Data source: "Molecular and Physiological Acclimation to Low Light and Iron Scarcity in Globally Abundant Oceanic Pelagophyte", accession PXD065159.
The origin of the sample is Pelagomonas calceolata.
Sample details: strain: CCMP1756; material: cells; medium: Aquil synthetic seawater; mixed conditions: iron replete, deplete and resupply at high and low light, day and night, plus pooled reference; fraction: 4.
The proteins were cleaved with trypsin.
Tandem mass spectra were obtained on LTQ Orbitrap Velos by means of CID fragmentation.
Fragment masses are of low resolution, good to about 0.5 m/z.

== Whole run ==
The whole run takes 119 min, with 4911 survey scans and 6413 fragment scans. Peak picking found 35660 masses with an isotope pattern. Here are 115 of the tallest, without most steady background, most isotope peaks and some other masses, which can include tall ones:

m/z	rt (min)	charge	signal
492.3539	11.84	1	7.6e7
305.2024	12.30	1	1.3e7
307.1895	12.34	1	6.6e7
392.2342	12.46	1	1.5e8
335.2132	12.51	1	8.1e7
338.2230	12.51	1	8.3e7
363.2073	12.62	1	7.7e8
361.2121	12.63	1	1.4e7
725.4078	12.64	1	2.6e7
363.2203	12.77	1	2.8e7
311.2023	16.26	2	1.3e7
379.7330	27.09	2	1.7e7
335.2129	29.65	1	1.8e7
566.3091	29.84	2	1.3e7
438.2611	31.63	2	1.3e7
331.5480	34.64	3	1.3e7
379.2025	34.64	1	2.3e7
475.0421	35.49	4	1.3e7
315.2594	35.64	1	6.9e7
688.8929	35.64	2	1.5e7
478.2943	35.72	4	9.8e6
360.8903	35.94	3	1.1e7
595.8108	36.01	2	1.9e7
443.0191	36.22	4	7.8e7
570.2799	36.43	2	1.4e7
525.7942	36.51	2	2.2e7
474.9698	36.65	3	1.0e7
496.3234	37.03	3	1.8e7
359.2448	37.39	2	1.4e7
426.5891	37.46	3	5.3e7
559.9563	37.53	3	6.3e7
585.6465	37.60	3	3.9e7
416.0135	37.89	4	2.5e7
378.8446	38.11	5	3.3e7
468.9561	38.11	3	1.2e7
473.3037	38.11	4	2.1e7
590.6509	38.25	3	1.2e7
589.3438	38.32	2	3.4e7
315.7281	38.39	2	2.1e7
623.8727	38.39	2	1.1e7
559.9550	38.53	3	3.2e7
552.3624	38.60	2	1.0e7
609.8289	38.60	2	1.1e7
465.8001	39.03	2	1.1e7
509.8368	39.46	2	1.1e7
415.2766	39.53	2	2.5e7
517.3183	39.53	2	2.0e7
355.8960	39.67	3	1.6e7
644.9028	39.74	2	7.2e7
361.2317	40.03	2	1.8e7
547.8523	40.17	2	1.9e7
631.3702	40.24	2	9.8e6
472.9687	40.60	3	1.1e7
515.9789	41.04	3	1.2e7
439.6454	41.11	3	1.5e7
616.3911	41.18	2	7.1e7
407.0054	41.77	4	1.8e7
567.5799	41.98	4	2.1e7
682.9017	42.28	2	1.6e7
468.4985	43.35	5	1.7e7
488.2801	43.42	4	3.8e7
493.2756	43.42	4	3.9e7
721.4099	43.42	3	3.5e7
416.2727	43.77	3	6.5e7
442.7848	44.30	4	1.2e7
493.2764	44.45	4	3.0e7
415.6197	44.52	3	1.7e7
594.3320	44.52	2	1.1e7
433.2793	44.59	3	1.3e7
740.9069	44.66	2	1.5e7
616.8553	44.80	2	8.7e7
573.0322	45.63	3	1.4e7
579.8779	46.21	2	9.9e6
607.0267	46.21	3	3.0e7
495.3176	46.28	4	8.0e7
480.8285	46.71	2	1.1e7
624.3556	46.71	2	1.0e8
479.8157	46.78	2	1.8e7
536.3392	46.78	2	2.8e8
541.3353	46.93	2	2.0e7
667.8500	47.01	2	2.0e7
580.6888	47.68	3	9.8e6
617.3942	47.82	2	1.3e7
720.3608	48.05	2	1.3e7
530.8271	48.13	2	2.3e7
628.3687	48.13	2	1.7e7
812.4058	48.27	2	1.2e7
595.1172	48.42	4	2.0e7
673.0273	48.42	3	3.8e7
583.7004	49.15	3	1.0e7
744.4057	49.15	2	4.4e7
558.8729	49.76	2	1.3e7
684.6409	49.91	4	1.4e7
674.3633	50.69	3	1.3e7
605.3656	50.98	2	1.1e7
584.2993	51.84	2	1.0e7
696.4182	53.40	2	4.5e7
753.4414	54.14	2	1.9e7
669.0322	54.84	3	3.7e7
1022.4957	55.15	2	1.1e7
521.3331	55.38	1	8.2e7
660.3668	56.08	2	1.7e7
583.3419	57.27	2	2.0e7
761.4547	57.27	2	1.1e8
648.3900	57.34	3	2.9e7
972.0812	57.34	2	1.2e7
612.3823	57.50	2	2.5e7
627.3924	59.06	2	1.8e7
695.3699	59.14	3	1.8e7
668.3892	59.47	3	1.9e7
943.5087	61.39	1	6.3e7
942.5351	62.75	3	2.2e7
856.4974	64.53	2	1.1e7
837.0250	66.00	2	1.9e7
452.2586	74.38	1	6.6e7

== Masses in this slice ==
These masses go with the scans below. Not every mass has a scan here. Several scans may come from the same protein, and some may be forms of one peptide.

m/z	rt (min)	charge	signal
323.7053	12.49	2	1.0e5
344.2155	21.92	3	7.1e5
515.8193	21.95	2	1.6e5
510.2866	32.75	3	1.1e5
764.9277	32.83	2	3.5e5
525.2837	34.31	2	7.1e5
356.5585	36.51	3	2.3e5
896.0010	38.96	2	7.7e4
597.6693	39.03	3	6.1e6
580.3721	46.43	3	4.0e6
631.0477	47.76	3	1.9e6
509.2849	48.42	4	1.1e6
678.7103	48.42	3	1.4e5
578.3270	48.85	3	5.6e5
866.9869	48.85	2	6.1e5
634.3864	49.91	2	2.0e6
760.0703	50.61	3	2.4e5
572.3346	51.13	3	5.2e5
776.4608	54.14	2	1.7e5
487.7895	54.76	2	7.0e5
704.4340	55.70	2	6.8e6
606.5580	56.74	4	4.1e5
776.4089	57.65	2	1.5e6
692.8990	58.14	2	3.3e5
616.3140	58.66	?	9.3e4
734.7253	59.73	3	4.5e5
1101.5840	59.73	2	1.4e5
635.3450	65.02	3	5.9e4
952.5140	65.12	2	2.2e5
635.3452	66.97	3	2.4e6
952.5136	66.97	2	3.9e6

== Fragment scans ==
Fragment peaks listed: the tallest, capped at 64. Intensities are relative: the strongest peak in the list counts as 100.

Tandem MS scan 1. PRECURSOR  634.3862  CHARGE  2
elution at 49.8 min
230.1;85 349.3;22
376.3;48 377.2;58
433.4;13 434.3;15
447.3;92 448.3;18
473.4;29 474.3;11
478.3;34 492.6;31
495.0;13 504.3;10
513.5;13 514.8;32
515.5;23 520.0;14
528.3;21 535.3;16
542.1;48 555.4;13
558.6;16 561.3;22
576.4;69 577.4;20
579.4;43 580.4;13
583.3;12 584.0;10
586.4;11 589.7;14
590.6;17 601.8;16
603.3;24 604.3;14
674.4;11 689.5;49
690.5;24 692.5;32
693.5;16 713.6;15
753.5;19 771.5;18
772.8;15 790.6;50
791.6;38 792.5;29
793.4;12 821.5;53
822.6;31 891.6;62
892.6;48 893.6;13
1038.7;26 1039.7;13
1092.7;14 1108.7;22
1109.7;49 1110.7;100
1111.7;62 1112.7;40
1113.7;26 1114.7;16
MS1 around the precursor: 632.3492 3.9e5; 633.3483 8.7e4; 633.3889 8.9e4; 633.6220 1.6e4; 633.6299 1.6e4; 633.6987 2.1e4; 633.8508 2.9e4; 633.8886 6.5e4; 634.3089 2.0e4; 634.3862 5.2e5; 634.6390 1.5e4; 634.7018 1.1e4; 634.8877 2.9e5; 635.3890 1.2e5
Peak labels: y1+ +K[TMT6plex] 376.3, y2+ +A 447.3, y3+ +E 576.4, y4+ +I 689.5, y5+ +T 790.6, y6+ +T 891.6, b1+ +[TMT6plex]-F 377.2, b2+ +T 478.3, b3+ +T 579.4, b4+ +I 692.5, b5+ +E 821.5, b3-H2O+ 561.3, b4-H2O+ 674.4, a1+ 349.3, y2+ iso1 448.3, y3+ iso1 577.4, b3+ iso1 580.4, y4+ iso1 690.5, b4+ iso1 693.5, b5+ iso1 822.6
Call: [TMT6plex]-FTTIEAK[TMT6plex]
Probability: 99%
Not ruled out: none in contention

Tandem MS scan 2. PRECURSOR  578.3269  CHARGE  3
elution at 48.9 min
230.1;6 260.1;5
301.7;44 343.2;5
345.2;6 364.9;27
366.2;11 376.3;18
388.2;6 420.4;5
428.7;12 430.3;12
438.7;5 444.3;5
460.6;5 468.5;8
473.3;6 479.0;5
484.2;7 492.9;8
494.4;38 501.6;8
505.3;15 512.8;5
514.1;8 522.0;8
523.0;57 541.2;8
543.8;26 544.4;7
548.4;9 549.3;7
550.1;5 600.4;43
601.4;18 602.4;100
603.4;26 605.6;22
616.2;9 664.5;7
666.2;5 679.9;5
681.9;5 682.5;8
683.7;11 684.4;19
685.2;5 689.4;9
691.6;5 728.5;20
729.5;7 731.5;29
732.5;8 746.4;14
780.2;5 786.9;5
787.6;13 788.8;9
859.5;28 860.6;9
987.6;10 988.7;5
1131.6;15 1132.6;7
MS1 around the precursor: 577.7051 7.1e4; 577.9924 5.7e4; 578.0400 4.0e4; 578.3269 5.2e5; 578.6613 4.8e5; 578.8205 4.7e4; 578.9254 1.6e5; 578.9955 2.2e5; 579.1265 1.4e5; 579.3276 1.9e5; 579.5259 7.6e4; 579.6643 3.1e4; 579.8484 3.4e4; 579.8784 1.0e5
Peak labels: y1+ +K[TMT6plex] 376.3, y2+ +E 505.3, y3+ +P 602.4, y3++ 301.7, y4+ +S 689.4, y4++ 345.2, y5+ +G 746.4, b1+ +[TMT6plex]-L 343.2, b4+ +GTV 600.4, b5+ +M 731.5, b5++ 366.2, b6+ +Q 859.5, b6++ 430.3, b7+ +Q 987.6, b7++ 494.4, b8++ +G 523.0, b9+ +S 1131.6, y5-H2O+ 728.5, y6-H2O++ 428.7, y7-H2O++ 492.9, a3+ 473.3, b4+ iso1 601.4, y3+ iso1 603.4, b5+ iso1 732.5, b6+ iso1 860.6, b7+ iso1 988.7, b9+ iso1 1132.6
Call: [TMT6plex]-LGTVMQQGSPEK[TMT6plex]
Probability: 99%
Not ruled out: none in contention

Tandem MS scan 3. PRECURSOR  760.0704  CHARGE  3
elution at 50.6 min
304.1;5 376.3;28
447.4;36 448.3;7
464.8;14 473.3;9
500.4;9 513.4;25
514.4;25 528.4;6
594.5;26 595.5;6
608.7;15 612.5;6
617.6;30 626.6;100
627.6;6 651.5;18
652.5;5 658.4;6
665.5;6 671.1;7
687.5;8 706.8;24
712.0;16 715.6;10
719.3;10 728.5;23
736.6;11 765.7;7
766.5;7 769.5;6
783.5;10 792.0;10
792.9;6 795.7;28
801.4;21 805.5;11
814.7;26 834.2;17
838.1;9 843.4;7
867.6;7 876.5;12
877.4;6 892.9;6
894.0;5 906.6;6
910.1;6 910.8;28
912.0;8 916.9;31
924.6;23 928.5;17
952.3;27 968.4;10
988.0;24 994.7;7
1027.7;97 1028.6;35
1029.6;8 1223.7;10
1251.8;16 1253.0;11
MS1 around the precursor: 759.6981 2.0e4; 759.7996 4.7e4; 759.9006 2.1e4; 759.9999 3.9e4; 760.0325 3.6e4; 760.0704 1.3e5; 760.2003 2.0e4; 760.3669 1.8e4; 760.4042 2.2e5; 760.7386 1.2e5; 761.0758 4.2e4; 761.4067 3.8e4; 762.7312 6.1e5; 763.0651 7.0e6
Peak labels: y1+ +K[TMT6plex] 376.3, y2+ +A 447.4, y3+ +F 594.5, y4+ +G 651.5, y6+ +DT 867.6, y8++ +ST 528.4, y10+ +PV 1251.8, y10++ 626.6, b3+ +[TMT6plex]-TAA 473.3, b8+ 928.5, b9+ +V 1027.7, b11+ +PV 1223.7, b11++ 612.5, b13++ +ST 706.8, b15++ +DT 814.7, b17++ +GF 916.9, b18++ +A 952.3, y10-H2O++ 617.6, b15-H2O++ 805.5, b16-H2O++ 834.2, y2+ iso1 448.3, y3+ iso1 595.5, y4+ iso1 652.5, b9+ iso1 1028.6, y10+ iso1 1253.0
Call: [TMT6plex]-TAAGPDEGVPVSTDTGFAK[TMT6plex]
Probability: 99%
Not ruled out: none in contention

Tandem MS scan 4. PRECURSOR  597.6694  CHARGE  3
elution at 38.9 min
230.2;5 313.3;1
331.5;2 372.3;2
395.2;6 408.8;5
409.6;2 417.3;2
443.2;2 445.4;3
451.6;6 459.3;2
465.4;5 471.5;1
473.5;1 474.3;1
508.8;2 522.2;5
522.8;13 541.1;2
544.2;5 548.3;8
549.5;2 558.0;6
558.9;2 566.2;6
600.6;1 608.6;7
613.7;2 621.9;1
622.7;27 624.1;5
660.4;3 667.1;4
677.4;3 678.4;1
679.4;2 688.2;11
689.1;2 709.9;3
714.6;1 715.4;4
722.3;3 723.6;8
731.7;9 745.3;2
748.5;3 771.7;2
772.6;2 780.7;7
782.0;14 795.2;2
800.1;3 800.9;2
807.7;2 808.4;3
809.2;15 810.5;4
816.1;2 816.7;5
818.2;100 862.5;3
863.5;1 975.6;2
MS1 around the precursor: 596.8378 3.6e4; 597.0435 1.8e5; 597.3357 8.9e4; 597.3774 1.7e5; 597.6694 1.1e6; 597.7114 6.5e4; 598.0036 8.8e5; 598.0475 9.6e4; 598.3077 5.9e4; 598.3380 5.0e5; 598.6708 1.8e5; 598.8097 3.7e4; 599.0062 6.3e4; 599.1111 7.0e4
Peak labels: y5+ 548.3, y6+ +E 677.4, y7+ +A 748.5, y8+ +N 862.5, y10++ +K[TMT6plex]L 667.1, b3+ +[TMT6plex]-TQK[TMT6plex] 816.7, b3++ 408.8, b4++ +L 465.4, b5++ +N 522.8, b6++ +A 558.0, b7++ +E 622.7, b8++ +M 688.2, b9++ +A 723.6, b10++ +N 780.7, b11++ +G 809.2, y5+ iso1 549.5, y6+ iso1 678.4, y8+ iso1 863.5
Call: [TMT6plex]-TQK[TMT6plex]LNAEMANGR
Probability: 99%
Not ruled out: none in contention

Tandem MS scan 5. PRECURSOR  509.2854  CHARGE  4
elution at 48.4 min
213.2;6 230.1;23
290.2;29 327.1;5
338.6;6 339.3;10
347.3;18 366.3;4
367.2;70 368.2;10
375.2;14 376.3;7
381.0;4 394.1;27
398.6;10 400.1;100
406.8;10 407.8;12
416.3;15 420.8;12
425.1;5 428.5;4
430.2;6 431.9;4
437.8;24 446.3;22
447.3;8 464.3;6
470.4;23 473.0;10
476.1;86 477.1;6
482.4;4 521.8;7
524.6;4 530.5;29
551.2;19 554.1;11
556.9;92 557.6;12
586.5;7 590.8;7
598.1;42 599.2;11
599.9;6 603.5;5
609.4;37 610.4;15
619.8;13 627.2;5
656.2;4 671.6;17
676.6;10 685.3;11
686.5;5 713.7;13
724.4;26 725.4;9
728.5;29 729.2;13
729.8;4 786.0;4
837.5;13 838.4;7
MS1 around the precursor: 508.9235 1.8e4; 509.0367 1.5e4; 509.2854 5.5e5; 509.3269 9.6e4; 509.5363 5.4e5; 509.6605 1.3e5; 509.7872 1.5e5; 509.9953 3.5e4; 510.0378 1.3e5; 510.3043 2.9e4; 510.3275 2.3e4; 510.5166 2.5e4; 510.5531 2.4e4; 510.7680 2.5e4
Peak labels: y3+ +LSR 375.2, y4+ +A 446.3, y5+ +Y 609.4, y6+ +D 724.4, y7+ +L 837.5, y8++ +K[TMT6plex] 598.1, y9++ +F 671.6, y10++ +N 728.5, y12+++ +PD 556.9, b1+ +[TMT6plex]-H 367.2, b2+ +P 464.3, b3++ +D 290.2, b4++ +N 347.3, b5++ +F 420.8, b6+++ +K[TMT6plex] 400.1, b8++ +LD 713.7, b8+++ 476.1, a1+ 339.3, b1+ iso1 368.2, y4+ iso1 447.3, y5+ iso1 610.4, y6+ iso1 725.4, y7+ iso1 838.4
Call: [TMT6plex]-HPDNFK[TMT6plex]LDYALSR
Probability: 99%
Not ruled out: none in contention

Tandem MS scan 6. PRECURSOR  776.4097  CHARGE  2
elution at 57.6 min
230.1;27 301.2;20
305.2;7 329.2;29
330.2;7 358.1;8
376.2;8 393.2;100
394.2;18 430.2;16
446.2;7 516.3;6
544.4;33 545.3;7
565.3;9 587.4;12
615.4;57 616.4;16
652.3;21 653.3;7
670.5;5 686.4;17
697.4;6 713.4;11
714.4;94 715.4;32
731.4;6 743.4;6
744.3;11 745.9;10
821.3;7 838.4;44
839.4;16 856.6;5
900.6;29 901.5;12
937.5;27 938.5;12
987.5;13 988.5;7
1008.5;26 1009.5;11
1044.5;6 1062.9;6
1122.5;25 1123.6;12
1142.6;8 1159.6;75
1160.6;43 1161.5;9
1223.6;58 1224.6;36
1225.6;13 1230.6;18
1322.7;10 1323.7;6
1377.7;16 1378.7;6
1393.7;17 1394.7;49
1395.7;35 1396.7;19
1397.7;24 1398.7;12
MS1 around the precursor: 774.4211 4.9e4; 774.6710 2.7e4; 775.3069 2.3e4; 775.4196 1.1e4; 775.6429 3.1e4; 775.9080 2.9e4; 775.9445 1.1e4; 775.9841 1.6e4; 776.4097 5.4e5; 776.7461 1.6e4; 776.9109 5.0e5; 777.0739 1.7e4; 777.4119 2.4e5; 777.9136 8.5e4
Peak labels: y3+ +AFR 393.2, y5+ +GD 565.3, y6+ +S 652.3, y7+ +W 838.4, y8+ +V 937.5, y9+ +A 1008.5, y10+ +N 1122.5, y11+ +T 1223.6, b1+ +[TMT6plex]-V 329.2, b2+ +T 430.2, b3+ +N 544.4, b4+ +A 615.4, b5+ +V 714.4, b6+ +W 900.6, b7+ +S 987.5, b8+ +G 1044.5, b9+ +D 1159.6, b10+ +A 1230.6, b11+ +F 1377.7, y2-NH3+ 305.2, y3-NH3+ 376.2, y7-NH3+ 821.3, b5-NH3+ 697.4, b9-NH3+ 1142.6, a1+ 301.2, a3+ 516.3, a4+ 587.4, a5+ 686.4, y3+ iso1 394.2, b3+ iso1 545.3, b4+ iso1 616.4, y6+ iso1 653.3, b5+ iso1 715.4, y7+ iso1 839.4, b6+ iso1 901.5, y8+ iso1 938.5, b7+ iso1 988.5, y9+ iso1 1009.5, y10+ iso1 1123.6, b9+ iso1 1160.6, y11+ iso1 1224.6, b11+ iso1 1378.7
Call: [TMT6plex]-VTNAVWSGDAFR
Probability: 99%
Not ruled out: none in contention

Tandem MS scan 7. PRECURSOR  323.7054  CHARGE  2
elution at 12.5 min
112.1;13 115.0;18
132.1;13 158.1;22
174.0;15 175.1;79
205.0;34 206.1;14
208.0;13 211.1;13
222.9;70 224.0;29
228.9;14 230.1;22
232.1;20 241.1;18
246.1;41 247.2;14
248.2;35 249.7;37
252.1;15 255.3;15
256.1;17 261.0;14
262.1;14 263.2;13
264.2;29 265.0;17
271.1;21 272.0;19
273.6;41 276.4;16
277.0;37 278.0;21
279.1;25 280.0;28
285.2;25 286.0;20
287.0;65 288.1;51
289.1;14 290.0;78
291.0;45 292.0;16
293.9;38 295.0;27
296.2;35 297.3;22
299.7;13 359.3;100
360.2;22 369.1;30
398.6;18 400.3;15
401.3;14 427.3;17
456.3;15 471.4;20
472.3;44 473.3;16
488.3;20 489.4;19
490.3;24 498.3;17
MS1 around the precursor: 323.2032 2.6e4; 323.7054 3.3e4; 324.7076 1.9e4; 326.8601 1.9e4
Peak labels: no assignments
Call: no peptide assigned

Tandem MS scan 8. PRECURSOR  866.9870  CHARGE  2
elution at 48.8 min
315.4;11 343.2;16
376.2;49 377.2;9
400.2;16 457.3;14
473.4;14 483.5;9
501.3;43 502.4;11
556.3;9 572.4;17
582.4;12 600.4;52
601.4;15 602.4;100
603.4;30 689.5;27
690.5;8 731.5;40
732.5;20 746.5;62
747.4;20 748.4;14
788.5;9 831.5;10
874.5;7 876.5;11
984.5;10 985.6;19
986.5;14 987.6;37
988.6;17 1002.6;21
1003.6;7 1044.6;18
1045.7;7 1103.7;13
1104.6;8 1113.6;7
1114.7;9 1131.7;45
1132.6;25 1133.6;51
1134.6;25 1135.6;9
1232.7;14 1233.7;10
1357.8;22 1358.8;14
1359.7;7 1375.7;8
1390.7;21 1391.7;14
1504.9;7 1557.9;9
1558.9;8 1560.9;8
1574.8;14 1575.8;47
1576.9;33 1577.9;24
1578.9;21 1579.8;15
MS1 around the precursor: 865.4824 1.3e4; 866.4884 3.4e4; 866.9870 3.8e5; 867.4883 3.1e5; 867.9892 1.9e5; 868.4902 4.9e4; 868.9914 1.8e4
The same neutral mass as scan 2, in a different charge state and at about the same time. Recurring here: that scan's b4+, b5+, b7+, b9+, y1+, y3+, y4+ and y5+.
Peak labels: y1+ +K[TMT6plex] 376.2, y3+ +PE 602.4, y4+ +S 689.5, y5+ +G 746.5, y6+ +Q 874.5, y7+ +Q 1002.6, y8+ +M 1133.6, y9+ +V 1232.7, y11+ +GT 1390.7, b1+ +[TMT6plex]-L 343.2, b2+ +G 400.2, b3+ +T 501.3, b4+ +V 600.4, b5+ +M 731.5, b7+ +QQ 987.6, b8+ +G 1044.6, b9+ +S 1131.7, b11+ +PE 1357.8, y7-NH3+ 985.6, b4-H2O+ 582.4, b9-H2O+ 1113.6, b9-NH3+ 1114.7, a1+ 315.4, a3+ 473.4, a4+ 572.4, a6+ 831.5, a9+ 1103.7, y1+ iso1 377.2, b3+ iso1 502.4, b4+ iso1 601.4, y3+ iso1 603.4, y4+ iso1 690.5, b5+ iso1 732.5, y5+ iso1 747.4, y7-NH3+ iso1 986.5, b7+ iso1 988.6, y7+ iso1 1003.6, b8+ iso1 1045.7, b9+ iso1 1132.6, y8+ iso1 1134.6, y9+ iso1 1233.7, b11+ iso1 1358.8, y11+ iso1 1391.7
Call: [TMT6plex]-LGTVMQQGSPEK[TMT6plex]
Probability: 99%
Not ruled out: none in contention

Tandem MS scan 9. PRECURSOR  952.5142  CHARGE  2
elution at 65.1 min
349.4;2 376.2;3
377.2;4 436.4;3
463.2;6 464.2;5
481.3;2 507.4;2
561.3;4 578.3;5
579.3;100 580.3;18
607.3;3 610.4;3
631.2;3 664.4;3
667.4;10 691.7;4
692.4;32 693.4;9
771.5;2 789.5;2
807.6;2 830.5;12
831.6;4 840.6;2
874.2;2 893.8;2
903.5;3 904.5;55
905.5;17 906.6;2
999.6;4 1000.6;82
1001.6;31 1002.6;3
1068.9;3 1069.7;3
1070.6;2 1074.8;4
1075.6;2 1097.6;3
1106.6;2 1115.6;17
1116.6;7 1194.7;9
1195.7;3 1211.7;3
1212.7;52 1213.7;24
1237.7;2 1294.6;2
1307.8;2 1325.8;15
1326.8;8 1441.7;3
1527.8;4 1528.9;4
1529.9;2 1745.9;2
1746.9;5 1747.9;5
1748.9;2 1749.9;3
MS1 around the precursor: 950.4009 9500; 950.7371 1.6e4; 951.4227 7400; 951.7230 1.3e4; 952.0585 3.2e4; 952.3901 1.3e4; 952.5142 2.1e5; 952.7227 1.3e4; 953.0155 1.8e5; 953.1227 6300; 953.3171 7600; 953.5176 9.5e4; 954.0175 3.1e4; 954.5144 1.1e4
Peak labels: y1+ +K[TMT6plex] 376.2, y3+ +FS 610.4, y4+ +G 667.4, y5+ +Y 830.5, y7+ +GI 1000.6, y8+ +D 1115.6, y9+ +P 1212.7, y10+ +I 1325.8, y12+ +SD 1527.8, b1+ +[TMT6plex]-F 377.2, b3+ +SD 579.3, b4+ +I 692.4, b5+ +P 789.5, b6+ +D 904.5, b8+ +GI 1074.8, b9+ +Y 1237.7, b10+ +G 1294.6, b11+ +F 1441.7, y8-H2O+ 1097.6, y9-H2O+ 1194.7, y10-H2O+ 1307.8, b3-H2O+ 561.3, b5-H2O+ 771.5, a1+ 349.4, a2+ 436.4, a4+ 664.4, b3+ iso1 580.3, b4+ iso1 693.4, y5+ iso1 831.6, b6+ iso1 905.5, y7+ iso1 1001.6, b8+ iso1 1075.6, y8+ iso1 1116.6, y9+ iso1 1213.7, y10+ iso1 1326.8
Call: [TMT6plex]-FSDIPDGIYGFSK[TMT6plex]
Probability: 99%
Not ruled out: none in contention

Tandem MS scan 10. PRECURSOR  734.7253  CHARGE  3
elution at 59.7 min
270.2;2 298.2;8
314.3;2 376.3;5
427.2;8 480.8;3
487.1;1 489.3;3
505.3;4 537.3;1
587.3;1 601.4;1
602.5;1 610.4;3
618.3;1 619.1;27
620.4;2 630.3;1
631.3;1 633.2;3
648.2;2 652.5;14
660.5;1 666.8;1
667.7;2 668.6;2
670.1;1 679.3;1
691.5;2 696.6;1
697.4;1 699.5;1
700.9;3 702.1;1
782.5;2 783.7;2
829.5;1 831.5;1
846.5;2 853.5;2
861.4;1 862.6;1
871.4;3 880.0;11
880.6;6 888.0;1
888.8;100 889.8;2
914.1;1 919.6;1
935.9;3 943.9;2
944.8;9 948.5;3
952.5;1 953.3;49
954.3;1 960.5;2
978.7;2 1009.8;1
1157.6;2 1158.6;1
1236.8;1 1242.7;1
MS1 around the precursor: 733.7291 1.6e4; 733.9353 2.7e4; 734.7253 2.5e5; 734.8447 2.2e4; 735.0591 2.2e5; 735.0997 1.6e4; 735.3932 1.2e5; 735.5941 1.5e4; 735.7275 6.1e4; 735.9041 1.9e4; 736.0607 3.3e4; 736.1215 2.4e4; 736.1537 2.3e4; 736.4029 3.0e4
Peak labels: y1+ +K[TMT6plex] 376.3, y2+ +E 505.3, y6+ 960.5, y6++ 480.8, y13++ 888.8, y14++ +E 953.3, b3+ +[Acetyl]-AAI 298.2, b4+ +E 427.2, y14-NH3++ 944.8, b9-H2O+ 948.5, a3+ 270.2, y8++ or y3+ 619.1
Call: [Acetyl]-AAIEPNQTVYINNLNEK[TMT6plex]
Probability: 99%
Not ruled out: none in contention

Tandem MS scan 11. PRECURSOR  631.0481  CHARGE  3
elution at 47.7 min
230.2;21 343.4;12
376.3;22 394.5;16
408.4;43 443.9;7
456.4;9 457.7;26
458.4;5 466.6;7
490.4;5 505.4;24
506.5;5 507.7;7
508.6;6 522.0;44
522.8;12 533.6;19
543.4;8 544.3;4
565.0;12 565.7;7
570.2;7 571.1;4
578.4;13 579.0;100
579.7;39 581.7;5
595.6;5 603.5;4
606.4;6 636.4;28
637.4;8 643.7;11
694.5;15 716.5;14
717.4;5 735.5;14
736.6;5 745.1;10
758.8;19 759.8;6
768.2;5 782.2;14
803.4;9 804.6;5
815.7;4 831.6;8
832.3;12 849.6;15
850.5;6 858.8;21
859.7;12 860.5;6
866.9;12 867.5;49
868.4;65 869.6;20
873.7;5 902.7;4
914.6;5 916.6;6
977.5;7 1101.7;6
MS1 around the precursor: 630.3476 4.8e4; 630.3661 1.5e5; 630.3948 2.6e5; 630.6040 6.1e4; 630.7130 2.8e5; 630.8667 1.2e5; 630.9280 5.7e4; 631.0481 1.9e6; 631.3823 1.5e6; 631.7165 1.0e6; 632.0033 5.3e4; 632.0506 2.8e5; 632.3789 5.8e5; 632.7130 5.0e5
Peak labels: y1+ +K[TMT6plex] 376.3, y2+ +E 505.4, y3+ +M 636.4, y4+ +V 735.5, y5+ +N 849.6, y6+ +Q 977.5, y8++ +EV 603.5, y9++ +K[TMT6plex] 782.2, b3+ +[TMT6plex]-VK[TMT6plex]E 815.7, b3++ 408.4, b4+ +V 914.6, b6++ +QN 579.0, b9++ +VME 758.8, y5-H2O+ 831.6, b5++ or y9+++ 522.0, y2+ iso1 506.5, y3+ iso1 637.4, y4+ iso1 736.6, y5+ iso1 850.5
Call: [TMT6plex]-VK[TMT6plex]EVQNVMEK[TMT6plex]
Probability: 99%
Not ruled out: none in contention

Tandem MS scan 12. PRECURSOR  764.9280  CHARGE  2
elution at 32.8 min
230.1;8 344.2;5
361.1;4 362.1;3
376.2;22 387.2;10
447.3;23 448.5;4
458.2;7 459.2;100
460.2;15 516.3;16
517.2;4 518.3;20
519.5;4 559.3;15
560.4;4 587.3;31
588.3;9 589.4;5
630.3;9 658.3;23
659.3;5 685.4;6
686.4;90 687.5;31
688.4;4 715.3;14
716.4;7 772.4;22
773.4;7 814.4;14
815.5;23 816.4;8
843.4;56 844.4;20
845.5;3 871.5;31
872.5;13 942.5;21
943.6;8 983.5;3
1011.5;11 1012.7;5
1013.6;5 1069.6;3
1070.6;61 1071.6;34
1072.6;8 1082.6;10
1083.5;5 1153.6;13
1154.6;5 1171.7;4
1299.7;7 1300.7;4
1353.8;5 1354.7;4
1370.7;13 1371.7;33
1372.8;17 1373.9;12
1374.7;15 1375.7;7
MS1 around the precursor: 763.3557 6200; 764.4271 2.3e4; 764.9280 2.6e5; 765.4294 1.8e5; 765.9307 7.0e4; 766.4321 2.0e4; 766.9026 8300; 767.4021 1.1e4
Peak labels: y1+ +K[TMT6plex] 376.2, y2+ +A 447.3, y3+ +A 518.3, y4+ +A 589.4, y5+ +P 686.4, y7+ +GA 814.4, y8+ +G 871.5, y9+ +A 942.5, y10+ +A 1013.6, y11+ +G 1070.6, b2+ +[TMT6plex]-GG 344.2, b3+ +D 459.2, b4+ +G 516.3, b5+ +A 587.3, b6+ +A 658.3, b7+ +G 715.3, b8+ +G 772.4, b9+ +A 843.4, b11+ +PA 1011.5, b12+ +A 1082.6, b13+ +A 1153.6, a5+ 559.3, a6+ 630.3, a11+ 983.5, y2+ iso1 448.5, b3+ iso1 460.2, b4+ iso1 517.2, y3+ iso1 519.5, b5+ iso1 588.3, b6+ iso1 659.3, y5+ iso1 687.5, b7+ iso1 716.4, b8+ iso1 773.4, b9+ iso1 844.4, y8+ iso1 872.5, y9+ iso1 943.6, b11+ iso1 1012.7, y11+ iso1 1071.6, b12+ iso1 1083.5, b13+ iso1 1154.6
Call: [TMT6plex]-GGDGAAGGAPAAAK[TMT6plex]
Probability: 99%
Not ruled out: none in contention

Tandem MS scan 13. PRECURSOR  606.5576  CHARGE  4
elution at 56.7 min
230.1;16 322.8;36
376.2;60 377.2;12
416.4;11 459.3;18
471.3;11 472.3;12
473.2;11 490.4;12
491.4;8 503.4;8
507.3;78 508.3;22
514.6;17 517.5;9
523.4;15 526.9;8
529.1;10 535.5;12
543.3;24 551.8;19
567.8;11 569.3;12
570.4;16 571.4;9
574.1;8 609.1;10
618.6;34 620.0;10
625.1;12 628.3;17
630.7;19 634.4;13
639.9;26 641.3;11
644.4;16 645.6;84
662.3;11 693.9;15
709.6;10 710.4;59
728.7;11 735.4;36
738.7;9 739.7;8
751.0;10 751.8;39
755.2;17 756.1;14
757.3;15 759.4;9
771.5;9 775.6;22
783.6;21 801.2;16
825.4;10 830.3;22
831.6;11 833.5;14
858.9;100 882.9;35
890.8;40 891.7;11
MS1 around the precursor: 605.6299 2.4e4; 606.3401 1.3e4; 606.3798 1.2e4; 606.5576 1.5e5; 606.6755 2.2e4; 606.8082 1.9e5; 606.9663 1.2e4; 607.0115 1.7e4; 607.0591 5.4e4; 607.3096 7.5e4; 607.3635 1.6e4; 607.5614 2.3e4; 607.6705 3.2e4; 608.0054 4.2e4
Peak labels: y1+ +K[TMT6plex] 376.2, y2+ +M 507.3, y3+ +H 644.4, y3++ 322.8, y4+ +D 759.4, y6++ +M[Oxidation]V 503.4, b3+ +[TMT6plex]-LAE 543.3, b9++ 645.6, b11++ +EM[Oxidation] 783.6, b13++ +VD 890.8, y1+ iso1 377.2, y2+ iso1 508.3
Call: [TMT6plex]-LAEQAERFDEM[Oxidation]VDHMK[TMT6plex]
Probability: 99%
Not ruled out: none in contention

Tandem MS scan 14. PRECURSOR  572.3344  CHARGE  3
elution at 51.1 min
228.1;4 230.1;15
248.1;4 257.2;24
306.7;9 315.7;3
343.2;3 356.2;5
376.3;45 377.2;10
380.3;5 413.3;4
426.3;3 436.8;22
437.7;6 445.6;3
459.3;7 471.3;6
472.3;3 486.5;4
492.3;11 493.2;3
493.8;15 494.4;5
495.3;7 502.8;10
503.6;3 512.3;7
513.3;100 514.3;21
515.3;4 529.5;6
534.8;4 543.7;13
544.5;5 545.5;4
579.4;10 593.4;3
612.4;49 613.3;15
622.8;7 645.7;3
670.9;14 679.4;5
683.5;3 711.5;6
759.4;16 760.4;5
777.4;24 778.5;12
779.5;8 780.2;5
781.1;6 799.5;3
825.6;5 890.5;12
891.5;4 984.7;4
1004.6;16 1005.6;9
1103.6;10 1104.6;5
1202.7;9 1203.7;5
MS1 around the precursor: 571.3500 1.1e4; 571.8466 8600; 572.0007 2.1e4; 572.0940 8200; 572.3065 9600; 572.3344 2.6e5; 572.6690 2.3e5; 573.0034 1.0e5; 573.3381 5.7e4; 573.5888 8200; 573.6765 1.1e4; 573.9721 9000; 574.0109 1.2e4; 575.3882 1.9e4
Peak labels: y1+ +K[TMT6plex] 376.3, y2+ +H 513.3, y2++ 257.2, y3+ +V 612.4, y3++ 306.7, y4+ +V 711.5, y5+ +N 825.6, y5++ 413.3, b2+ +[TMT6plex]-FD 492.3, b3+ +S 579.4, b5+ +PT 777.4, b6+ +L 890.5, b7+ +N 1004.6, b7++ 502.8, b8+ +V 1103.6, b9+ +V 1202.7, b5-H2O+ 759.4, b6-H2O++ 436.8, b7-H2O++ 493.8, b2+ iso1 493.2, y2+ iso1 514.3, y3+ iso1 613.3, b5-H2O+ iso1 760.4, b5+ iso1 778.5, b6+ iso1 891.5, b7+ iso1 1005.6, b8+ iso1 1104.6, b9+ iso1 1203.7
Call: [TMT6plex]-FDSPTLNVVHK[TMT6plex]
Probability: 99%
Not ruled out: none in contention

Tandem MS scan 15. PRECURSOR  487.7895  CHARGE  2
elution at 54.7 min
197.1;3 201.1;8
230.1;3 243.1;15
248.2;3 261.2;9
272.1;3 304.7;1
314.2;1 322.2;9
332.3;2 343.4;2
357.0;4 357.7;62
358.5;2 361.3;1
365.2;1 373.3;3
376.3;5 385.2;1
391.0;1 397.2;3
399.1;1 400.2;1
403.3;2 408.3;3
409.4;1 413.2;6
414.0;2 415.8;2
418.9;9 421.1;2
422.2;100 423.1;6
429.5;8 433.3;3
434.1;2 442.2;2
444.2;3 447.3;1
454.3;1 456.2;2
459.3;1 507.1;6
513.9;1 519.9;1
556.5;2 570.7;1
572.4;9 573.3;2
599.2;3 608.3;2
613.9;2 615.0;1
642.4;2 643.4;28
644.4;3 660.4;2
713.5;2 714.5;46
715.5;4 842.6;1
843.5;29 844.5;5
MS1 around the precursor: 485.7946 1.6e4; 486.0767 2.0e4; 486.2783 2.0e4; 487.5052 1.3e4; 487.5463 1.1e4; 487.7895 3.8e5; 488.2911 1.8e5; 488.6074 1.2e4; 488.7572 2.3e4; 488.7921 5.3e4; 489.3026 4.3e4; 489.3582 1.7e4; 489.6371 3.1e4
Peak labels: y2+ +EL 261.2, y3+ +A 332.3, y4+ +A 403.3, b1+ +[TMT6plex]-I 343.4, b2+ +T 444.2, b3+ +Q 572.4, b4+ +A 643.4, b5+ +A 714.5, b6+ +E 843.5, y2-H2O+ 243.1, b3+ iso1 573.3, b4+ iso1 644.4, b5+ iso1 715.5, b6+ iso1 844.5
Call: [TMT6plex]-ITQAAEL
Probability: 99%
Not ruled out: none in contention

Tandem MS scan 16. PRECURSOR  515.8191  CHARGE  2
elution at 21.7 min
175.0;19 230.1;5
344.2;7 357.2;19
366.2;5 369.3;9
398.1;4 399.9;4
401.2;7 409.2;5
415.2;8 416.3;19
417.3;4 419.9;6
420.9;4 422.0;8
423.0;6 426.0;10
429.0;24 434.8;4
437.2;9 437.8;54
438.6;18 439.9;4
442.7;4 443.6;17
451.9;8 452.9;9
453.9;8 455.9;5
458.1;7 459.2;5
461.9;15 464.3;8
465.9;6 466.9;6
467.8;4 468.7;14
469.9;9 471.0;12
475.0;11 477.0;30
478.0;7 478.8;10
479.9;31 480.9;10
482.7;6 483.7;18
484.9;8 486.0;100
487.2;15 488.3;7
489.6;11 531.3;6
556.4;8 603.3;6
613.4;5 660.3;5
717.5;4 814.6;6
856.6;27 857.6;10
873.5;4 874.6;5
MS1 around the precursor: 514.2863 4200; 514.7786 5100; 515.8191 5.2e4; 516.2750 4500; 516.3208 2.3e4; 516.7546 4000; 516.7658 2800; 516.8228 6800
Peak labels: y1+ +R 175.0, y4+ +GSR 475.0, b1+ +[TMT6plex]-N 344.2, b3+ +VI 556.4, b4+ +G 613.4, b6+ +SR 856.6, b6++ 429.0, y3-NH3+ 401.2, a2+ 415.2, b6+ iso1 857.6
Call: [TMT6plex]-NVIGSRR
Probability: 85%
Not ruled out: other [15%]

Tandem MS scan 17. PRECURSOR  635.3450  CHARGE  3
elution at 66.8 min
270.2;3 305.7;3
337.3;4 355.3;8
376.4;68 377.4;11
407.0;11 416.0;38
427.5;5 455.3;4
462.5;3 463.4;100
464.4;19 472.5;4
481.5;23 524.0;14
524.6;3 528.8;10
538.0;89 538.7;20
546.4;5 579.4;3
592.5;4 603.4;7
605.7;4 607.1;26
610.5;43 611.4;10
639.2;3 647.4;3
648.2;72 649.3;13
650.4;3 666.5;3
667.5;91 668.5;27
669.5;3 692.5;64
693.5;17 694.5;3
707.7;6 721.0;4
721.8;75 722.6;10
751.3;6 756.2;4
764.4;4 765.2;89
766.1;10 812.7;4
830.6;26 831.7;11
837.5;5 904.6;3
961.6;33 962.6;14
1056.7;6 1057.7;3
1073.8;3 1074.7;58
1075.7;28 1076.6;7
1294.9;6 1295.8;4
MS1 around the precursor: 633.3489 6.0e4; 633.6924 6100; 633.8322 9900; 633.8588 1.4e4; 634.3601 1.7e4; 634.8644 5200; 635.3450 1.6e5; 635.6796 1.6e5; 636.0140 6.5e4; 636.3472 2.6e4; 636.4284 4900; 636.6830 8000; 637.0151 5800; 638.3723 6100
Same neutral mass as scan 9, at another charge, but 2 min later. The peaks in common include scan 9's b3+, b4+, b6+, b8+, y1+, y3+, y4+ and y5+.
Peak labels: y1+ +K[TMT6plex] 376.4, y2+ +S 463.4, y3+ +F 610.5, y4+ +G 667.5, y5+ +Y 830.6, y5++ 416.0, y9++ 607.1, y11++ +DI 721.0, b3+ +[TMT6plex]-FSD 579.4, b4+ +I 692.5, b6+ +PD 904.6, b7+ +G 961.6, b7++ 481.5, b8+ +I 1074.7, b8++ 538.0, b10++ +YG 648.2, b11++ +F 721.8, b12++ +S 765.2, y3-H2O+ 592.5, b8-H2O+ 1056.7, b8-H2O++ 528.8, y3+ iso1 611.4, y4+ iso1 668.5, b4+ iso1 693.5, y5+ iso1 831.7, b7+ iso1 962.6, b8-H2O+ iso1 1057.7, b8+ iso1 1075.7
Call: [TMT6plex]-FSDIPDGIYGFSK[TMT6plex]
Probability: 99%
Not ruled out: none in contention

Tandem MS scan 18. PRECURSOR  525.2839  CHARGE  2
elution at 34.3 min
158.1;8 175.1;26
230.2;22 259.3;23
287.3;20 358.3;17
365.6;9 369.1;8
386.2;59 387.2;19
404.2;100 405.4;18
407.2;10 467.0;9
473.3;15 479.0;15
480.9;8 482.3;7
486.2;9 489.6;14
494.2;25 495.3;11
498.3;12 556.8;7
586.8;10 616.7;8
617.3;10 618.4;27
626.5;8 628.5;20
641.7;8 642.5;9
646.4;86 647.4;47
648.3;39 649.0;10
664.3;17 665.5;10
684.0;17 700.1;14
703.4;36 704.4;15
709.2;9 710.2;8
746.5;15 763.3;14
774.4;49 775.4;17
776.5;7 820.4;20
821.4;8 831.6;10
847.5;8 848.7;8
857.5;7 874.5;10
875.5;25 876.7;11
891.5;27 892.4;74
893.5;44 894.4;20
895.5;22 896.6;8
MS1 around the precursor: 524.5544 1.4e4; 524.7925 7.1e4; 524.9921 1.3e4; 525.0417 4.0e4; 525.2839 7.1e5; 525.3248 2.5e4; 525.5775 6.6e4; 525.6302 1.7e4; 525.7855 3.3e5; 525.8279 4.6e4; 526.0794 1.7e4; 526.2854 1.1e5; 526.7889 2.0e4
Peak labels: y1+ +R 175.1, y4+ +GAT 404.2, y6+ +ME 664.3, y7+ +V 763.3, b1+ +[TMT6plex]-G 287.3, b2+ +V 386.2, b4+ +ME 646.4, b5+ +G 703.4, b6+ +A 774.4, b7+ +T 875.5, y1-NH3+ 158.1, b7-H2O+ 857.5, a1+ 259.3, a2+ 358.3, a4+ 618.4, a7+ 847.5, b4+ iso1 647.4, b5+ iso1 704.4, b6+ iso1 775.4, b7+ iso1 876.7
Call: [TMT6plex]-GVMEGATR
Probability: 85%
Not ruled out: other [15%]

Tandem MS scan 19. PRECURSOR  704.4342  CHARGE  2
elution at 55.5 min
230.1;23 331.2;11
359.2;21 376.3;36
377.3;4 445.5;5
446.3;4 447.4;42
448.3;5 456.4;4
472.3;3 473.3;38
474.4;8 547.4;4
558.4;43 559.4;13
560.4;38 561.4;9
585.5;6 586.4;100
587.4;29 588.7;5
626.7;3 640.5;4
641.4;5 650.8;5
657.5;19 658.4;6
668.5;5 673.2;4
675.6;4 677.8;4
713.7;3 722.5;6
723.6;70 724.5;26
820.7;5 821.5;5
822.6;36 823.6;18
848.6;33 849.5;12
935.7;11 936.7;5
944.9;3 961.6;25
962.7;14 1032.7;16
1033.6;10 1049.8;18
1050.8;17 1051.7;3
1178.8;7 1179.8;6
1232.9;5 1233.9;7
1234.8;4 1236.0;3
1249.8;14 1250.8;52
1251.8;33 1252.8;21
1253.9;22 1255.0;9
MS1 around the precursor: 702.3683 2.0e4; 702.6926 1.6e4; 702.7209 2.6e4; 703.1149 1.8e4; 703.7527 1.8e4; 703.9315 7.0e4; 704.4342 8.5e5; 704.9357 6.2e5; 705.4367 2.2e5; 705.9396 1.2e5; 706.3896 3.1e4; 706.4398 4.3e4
Peak labels: y1+ +K[TMT6plex] 376.3, y2+ +A 447.4, y3+ +L 560.4, y4+ +Y 723.6, y5+ +V 822.6, y6+ +L 935.7, y7+ +N 1049.8, b1+ +[TMT6plex]-E 359.2, b2+ +N 473.3, b3+ +L 586.4, b5+ +VY 848.6, b6+ +L 961.6, b7+ +A 1032.7, b2-NH3+ 456.4, b4-NH3+ 668.5, a1+ 331.2, a3+ 558.4, a4+ 657.5, y1+ iso1 377.3, y2+ iso1 448.3, b2+ iso1 474.4, y3+ iso1 561.4, b3+ iso1 587.4, y4+ iso1 724.5, y5+ iso1 823.6, b5+ iso1 849.5, y6+ iso1 936.7, b6+ iso1 962.7, b7+ iso1 1033.6
Call: [TMT6plex]-ENLVYLAK[TMT6plex]
Probability: 99%
Not ruled out: none in contention

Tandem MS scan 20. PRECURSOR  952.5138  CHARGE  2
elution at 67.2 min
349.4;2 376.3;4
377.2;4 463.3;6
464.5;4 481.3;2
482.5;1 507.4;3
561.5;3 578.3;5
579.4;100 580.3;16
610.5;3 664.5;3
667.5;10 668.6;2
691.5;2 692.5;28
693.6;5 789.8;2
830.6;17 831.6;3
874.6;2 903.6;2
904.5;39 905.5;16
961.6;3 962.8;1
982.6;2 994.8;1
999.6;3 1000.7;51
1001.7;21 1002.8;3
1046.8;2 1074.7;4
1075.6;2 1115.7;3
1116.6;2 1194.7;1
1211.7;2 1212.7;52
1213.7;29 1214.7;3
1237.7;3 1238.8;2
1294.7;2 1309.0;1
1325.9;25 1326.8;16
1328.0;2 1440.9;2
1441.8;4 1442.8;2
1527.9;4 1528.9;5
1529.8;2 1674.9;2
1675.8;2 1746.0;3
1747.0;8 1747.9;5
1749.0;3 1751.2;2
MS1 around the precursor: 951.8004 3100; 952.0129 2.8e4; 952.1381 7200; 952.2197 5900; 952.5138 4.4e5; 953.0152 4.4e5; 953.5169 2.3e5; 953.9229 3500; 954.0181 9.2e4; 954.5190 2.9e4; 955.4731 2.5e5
The same neutral mass as scan 17, in a different charge state and at about the same time. The peaks in common include scan 17's b6+, b7+, b8+, y1+, y2+, y3+, y4+ and y5+.
Peak labels: y1+ +K[TMT6plex] 376.3, y2+ +S 463.3, y3+ +F 610.5, y4+ +G 667.5, y5+ +Y 830.6, y7+ +GI 1000.7, y8+ +D 1115.7, y9+ +P 1212.7, y10+ +I 1325.9, y12+ +SD 1527.9, b1+ +[TMT6plex]-F 377.2, b3+ +SD 579.4, b4+ +I 692.5, b6+ +PD 904.5, b7+ +G 961.6, b8+ +I 1074.7, b9+ +Y 1237.7, b10+ +G 1294.7, b11+ +F 1441.8, b12+ +S 1528.9, y7-H2O+ 982.6, y9-H2O+ 1194.7, a1+ 349.4, a4+ 664.5, b3+ iso1 580.3, y4+ iso1 668.6, b4+ iso1 693.6, y5+ iso1 831.6, b6+ iso1 905.5, b7+ iso1 962.8, y7+ iso1 1001.7, b8+ iso1 1075.6, y8+ iso1 1116.6, y9+ iso1 1213.7, b9+ iso1 1238.8, y10+ iso1 1326.8, b11+ iso1 1442.8, b12+ iso1 1529.8
Call: [TMT6plex]-FSDIPDGIYGFSK[TMT6plex]
Probability: 99%
Not ruled out: none in contention

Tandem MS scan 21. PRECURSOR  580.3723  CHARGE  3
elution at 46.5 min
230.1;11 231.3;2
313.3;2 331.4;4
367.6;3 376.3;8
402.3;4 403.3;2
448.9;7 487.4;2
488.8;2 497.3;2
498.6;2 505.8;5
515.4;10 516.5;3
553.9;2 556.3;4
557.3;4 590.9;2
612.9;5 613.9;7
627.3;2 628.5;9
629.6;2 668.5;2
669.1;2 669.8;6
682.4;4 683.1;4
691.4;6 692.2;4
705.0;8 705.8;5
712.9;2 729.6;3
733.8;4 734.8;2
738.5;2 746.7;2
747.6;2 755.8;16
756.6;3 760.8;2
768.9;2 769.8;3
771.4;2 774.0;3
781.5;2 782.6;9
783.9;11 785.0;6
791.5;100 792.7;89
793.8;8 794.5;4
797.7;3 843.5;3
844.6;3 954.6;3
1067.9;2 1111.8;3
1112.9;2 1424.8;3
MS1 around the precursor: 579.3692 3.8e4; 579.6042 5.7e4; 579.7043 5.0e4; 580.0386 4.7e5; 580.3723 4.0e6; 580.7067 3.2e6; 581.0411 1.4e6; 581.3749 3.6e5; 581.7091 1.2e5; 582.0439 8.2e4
Peak labels: y1+ +K[TMT6plex] 376.3, y3++ +YK[TMT6plex] 448.9, y5+ +TN 1111.8, y6++ +I 612.9, y8++ +AL 705.0, b1+ +[TMT6plex]-T 331.4, b2+ +A 402.3, b3+ +L 515.4, b4+ +I 628.5, b5+ +T 729.6, b6+ +N 843.5, a3+ 487.4, b3+ iso1 516.5, b4+ iso1 629.6, y5+ iso1 1112.9
Call: [TMT6plex]-TALITNYK[TMT6plex]K[TMT6plex]
Probability: 99%
Not ruled out: none in contention

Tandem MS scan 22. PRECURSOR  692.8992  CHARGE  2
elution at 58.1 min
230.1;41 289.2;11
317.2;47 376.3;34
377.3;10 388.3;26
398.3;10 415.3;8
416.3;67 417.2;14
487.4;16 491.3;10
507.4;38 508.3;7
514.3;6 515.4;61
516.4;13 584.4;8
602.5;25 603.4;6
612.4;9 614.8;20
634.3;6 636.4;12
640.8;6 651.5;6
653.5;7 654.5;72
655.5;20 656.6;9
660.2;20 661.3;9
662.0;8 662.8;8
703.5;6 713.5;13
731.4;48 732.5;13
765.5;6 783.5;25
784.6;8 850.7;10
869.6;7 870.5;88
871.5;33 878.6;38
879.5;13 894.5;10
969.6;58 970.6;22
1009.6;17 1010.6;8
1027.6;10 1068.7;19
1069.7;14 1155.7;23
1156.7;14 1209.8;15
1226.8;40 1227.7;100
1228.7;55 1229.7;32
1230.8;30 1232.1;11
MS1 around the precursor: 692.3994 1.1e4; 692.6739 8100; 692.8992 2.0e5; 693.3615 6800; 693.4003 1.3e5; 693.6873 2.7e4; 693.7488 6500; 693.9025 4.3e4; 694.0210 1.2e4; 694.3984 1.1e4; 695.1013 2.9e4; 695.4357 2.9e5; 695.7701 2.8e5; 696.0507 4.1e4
Peak labels: y1+ +K[TMT6plex] 376.3, y2+ +M 507.4, y3+ +F 654.5, y4+ +E 783.5, y5+ +S 870.5, y6+ +V 969.6, y7+ +V 1068.7, b1+ +[TMT6plex]-S 317.2, b2+ +V 416.3, b3+ +V 515.4, b4+ +S 602.5, b5+ +E 731.4, b6+ +F 878.6, b7+ +M 1009.6, y3-H2O+ 636.4, y4-H2O+ 765.5, b2-H2O+ 398.3, b4-H2O+ 584.4, b5-H2O+ 713.5, a1+ 289.2, a2+ 388.3, a3+ 487.4, a5+ 703.5, y1+ iso1 377.3, b2+ iso1 417.2, y2+ iso1 508.3, b3+ iso1 516.4, b4+ iso1 603.4, y3+ iso1 655.5, b5+ iso1 732.5, y4+ iso1 784.6, y5+ iso1 871.5, b6+ iso1 879.5, y6+ iso1 970.6, b7+ iso1 1010.6, y7+ iso1 1069.7
Call: [TMT6plex]-SVVSEFMK[TMT6plex]
Probability: 99%
Not ruled out: none in contention

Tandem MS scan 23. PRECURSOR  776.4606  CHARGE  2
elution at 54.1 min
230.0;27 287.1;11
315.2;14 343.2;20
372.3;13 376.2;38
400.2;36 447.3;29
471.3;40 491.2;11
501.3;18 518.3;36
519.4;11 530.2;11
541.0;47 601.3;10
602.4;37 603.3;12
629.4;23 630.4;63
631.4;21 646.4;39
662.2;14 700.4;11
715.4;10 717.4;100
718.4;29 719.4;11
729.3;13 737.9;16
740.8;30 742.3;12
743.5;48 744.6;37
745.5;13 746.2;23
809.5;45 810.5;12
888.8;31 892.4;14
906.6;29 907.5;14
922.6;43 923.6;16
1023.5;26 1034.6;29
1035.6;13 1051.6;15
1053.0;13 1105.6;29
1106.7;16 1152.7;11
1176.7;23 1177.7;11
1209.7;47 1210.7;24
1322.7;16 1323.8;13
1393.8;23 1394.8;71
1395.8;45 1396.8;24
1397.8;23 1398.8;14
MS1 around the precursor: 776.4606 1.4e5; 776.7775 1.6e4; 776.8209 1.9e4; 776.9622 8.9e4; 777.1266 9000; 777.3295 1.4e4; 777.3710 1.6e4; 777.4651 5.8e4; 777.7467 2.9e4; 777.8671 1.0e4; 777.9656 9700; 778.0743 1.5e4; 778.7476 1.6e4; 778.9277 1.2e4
Peak labels: y1+ +K[TMT6plex] 376.2, y2+ +A 447.3, y3+ +A 518.3, y4+ +Q 646.4, y5+ +Y 809.5, y6+ +L 922.6, y7+ +E 1051.6, y8+ +T 1152.7, y9+ +G 1209.7, b1+ +[TMT6plex]-I 343.2, b2+ +G 400.2, b3+ +T 501.3, b4+ +E 630.4, b5+ +L 743.5, b6+ +Y 906.6, b7+ +Q 1034.6, b8+ +A 1105.6, b9+ +A 1176.7, y4-NH3+ 629.4, a1+ 315.2, a2+ 372.3, a4+ 602.4, a5+ 715.4, y3+ iso1 519.4, b4+ iso1 631.4, y5+ iso1 810.5, b6+ iso1 907.5, y6+ iso1 923.6, b7+ iso1 1035.6, b8+ iso1 1106.7, b9+ iso1 1177.7, y9+ iso1 1210.7
Call: [TMT6plex]-IGTELYQAAK[TMT6plex]
Probability: 99%
Not ruled out: none in contention

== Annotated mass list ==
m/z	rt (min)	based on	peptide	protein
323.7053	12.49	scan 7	unknown	-
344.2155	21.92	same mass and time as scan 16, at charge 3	[TMT6plex]-NVIGSRR	14-3-3 domain-containing protein (A0A8J2SJV0)
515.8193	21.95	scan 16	[TMT6plex]-NVIGSRR	14-3-3 domain-containing protein (A0A8J2SJV0)
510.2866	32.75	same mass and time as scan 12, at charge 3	[TMT6plex]-GGDGAAGGAPAAAK[TMT6plex]	Uncharacterized protein (A0A7S3ZLG1)
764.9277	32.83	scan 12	[TMT6plex]-GGDGAAGGAPAAAK[TMT6plex]	Uncharacterized protein (A0A7S3ZLG1)
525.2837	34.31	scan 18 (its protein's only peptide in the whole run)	[TMT6plex]-GVMEGATR	phosphoglycerate dehydrogenase (A0A8J2WQ86) (rests on one peptide)
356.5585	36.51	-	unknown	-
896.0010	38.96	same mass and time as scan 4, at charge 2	[TMT6plex]-TQK[TMT6plex]LNAEMANGR	a variant or close relative of Plastid light harvesting protein (A0A7S3ZVJ4)
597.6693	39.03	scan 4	[TMT6plex]-TQK[TMT6plex]LNAEMANGR	a variant or close relative of Plastid light harvesting protein (A0A7S3ZVJ4)
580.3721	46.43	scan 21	[TMT6plex]-TALITNYK[TMT6plex]K[TMT6plex]	14-3-3 domain-containing protein (A0A8J2SJV0)
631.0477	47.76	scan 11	[TMT6plex]-VK[TMT6plex]EVQNVMEK[TMT6plex]	magnesium chelatase (A0A7S3ZNS4)
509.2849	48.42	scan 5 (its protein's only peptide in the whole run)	[TMT6plex]-HPDNFK[TMT6plex]LDYALSR	ferredoxin--NADP(+) reductase (A0A8J2ST07) (rests on one peptide)
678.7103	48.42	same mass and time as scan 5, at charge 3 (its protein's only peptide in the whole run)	[TMT6plex]-HPDNFK[TMT6plex]LDYALSR	ferredoxin--NADP(+) reductase (A0A8J2ST07) (rests on one peptide)
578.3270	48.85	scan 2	[TMT6plex]-LGTVMQQGSPEK[TMT6plex]	Uncharacterized protein (A0A8J2SZA0)
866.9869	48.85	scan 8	[TMT6plex]-LGTVMQQGSPEK[TMT6plex]	Uncharacterized protein (A0A8J2SZA0)
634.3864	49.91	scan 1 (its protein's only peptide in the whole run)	[TMT6plex]-FTTIEAK[TMT6plex]	Plasma membrane ATPase (A0A7S4E5U2) (rests on one peptide)
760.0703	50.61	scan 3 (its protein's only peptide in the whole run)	[TMT6plex]-TAAGPDEGVPVSTDTGFAK[TMT6plex]	Calpain catalytic domain-containing protein (A0A8J2SDL8) (rests on one peptide)
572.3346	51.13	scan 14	[TMT6plex]-FDSPTLNVVHK[TMT6plex]	magnesium chelatase (A0A7S3ZNS4)
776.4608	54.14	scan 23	[TMT6plex]-IGTELYQAAK[TMT6plex]	magnesium chelatase (A0A7S3ZNS4)
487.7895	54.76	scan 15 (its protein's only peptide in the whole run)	[TMT6plex]-ITQAAEL	Uncharacterized protein (A0A8J2WV41) (rests on one peptide)
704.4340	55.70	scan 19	[TMT6plex]-ENLVYLAK[TMT6plex]	14-3-3 domain-containing protein (A0A8J2SJV0)
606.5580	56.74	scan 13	[TMT6plex]-LAEQAERFDEM[Oxidation]VDHMK[TMT6plex]	14-3-3 domain-containing protein (A0A8J2SJV0)
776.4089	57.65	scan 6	[TMT6plex]-VTNAVWSGDAFR	Uncharacterized protein (A0A7S3ZLG1)
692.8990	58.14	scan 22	[TMT6plex]-SVVSEFMK[TMT6plex]	magnesium chelatase (A0A7S3ZNS4)
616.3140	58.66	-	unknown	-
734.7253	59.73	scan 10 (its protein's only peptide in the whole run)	[Acetyl]-AAIEPNQTVYINNLNEK[TMT6plex]	RRM domain-containing protein (A0A8J2X4I1) (rests on one peptide)
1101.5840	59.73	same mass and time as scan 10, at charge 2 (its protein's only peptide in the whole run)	[Acetyl]-AAIEPNQTVYINNLNEK[TMT6plex]	RRM domain-containing protein (A0A8J2X4I1) (rests on one peptide)
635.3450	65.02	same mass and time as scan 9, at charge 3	[TMT6plex]-FSDIPDGIYGFSK[TMT6plex]	Plastid light harvesting protein (A0A7S3ZVJ4)
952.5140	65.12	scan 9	[TMT6plex]-FSDIPDGIYGFSK[TMT6plex]	Plastid light harvesting protein (A0A7S3ZVJ4)
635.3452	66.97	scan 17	[TMT6plex]-FSDIPDGIYGFSK[TMT6plex]	Plastid light harvesting protein (A0A7S3ZVJ4)
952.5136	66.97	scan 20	[TMT6plex]-FSDIPDGIYGFSK[TMT6plex]	Plastid light harvesting protein (A0A7S3ZVJ4)

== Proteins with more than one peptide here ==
- Scans 4, 9, 17 and 20: 2 peptides of Plastid light harvesting protein (PCAL00307_LOCUS10644, A0A7S3ZVJ4) or of its close relatives.
- Scans 6 and 12: 2 peptides of Uncharacterized protein (PCAL00307_LOCUS2489, A0A7S3ZLG1). These scans cover residues 77-90 and 96-107 of its 193 residues.
- Scans 11, 14, 22 and 23: 4 peptides of magnesium chelatase (PCAL00307_LOCUS4578, A0A7S3ZNS4). These scans cover residues 66-75, 202-209, 580-590 and 921-930 of its 1402 residues.
- Scans 13, 16, 19 and 21: 4 peptides of 14-3-3 domain-containing protein (PECAL_4P08610, A0A8J2SJV0). These scans cover residues 8-31, 54-60 and 78-86 of its 251 residues.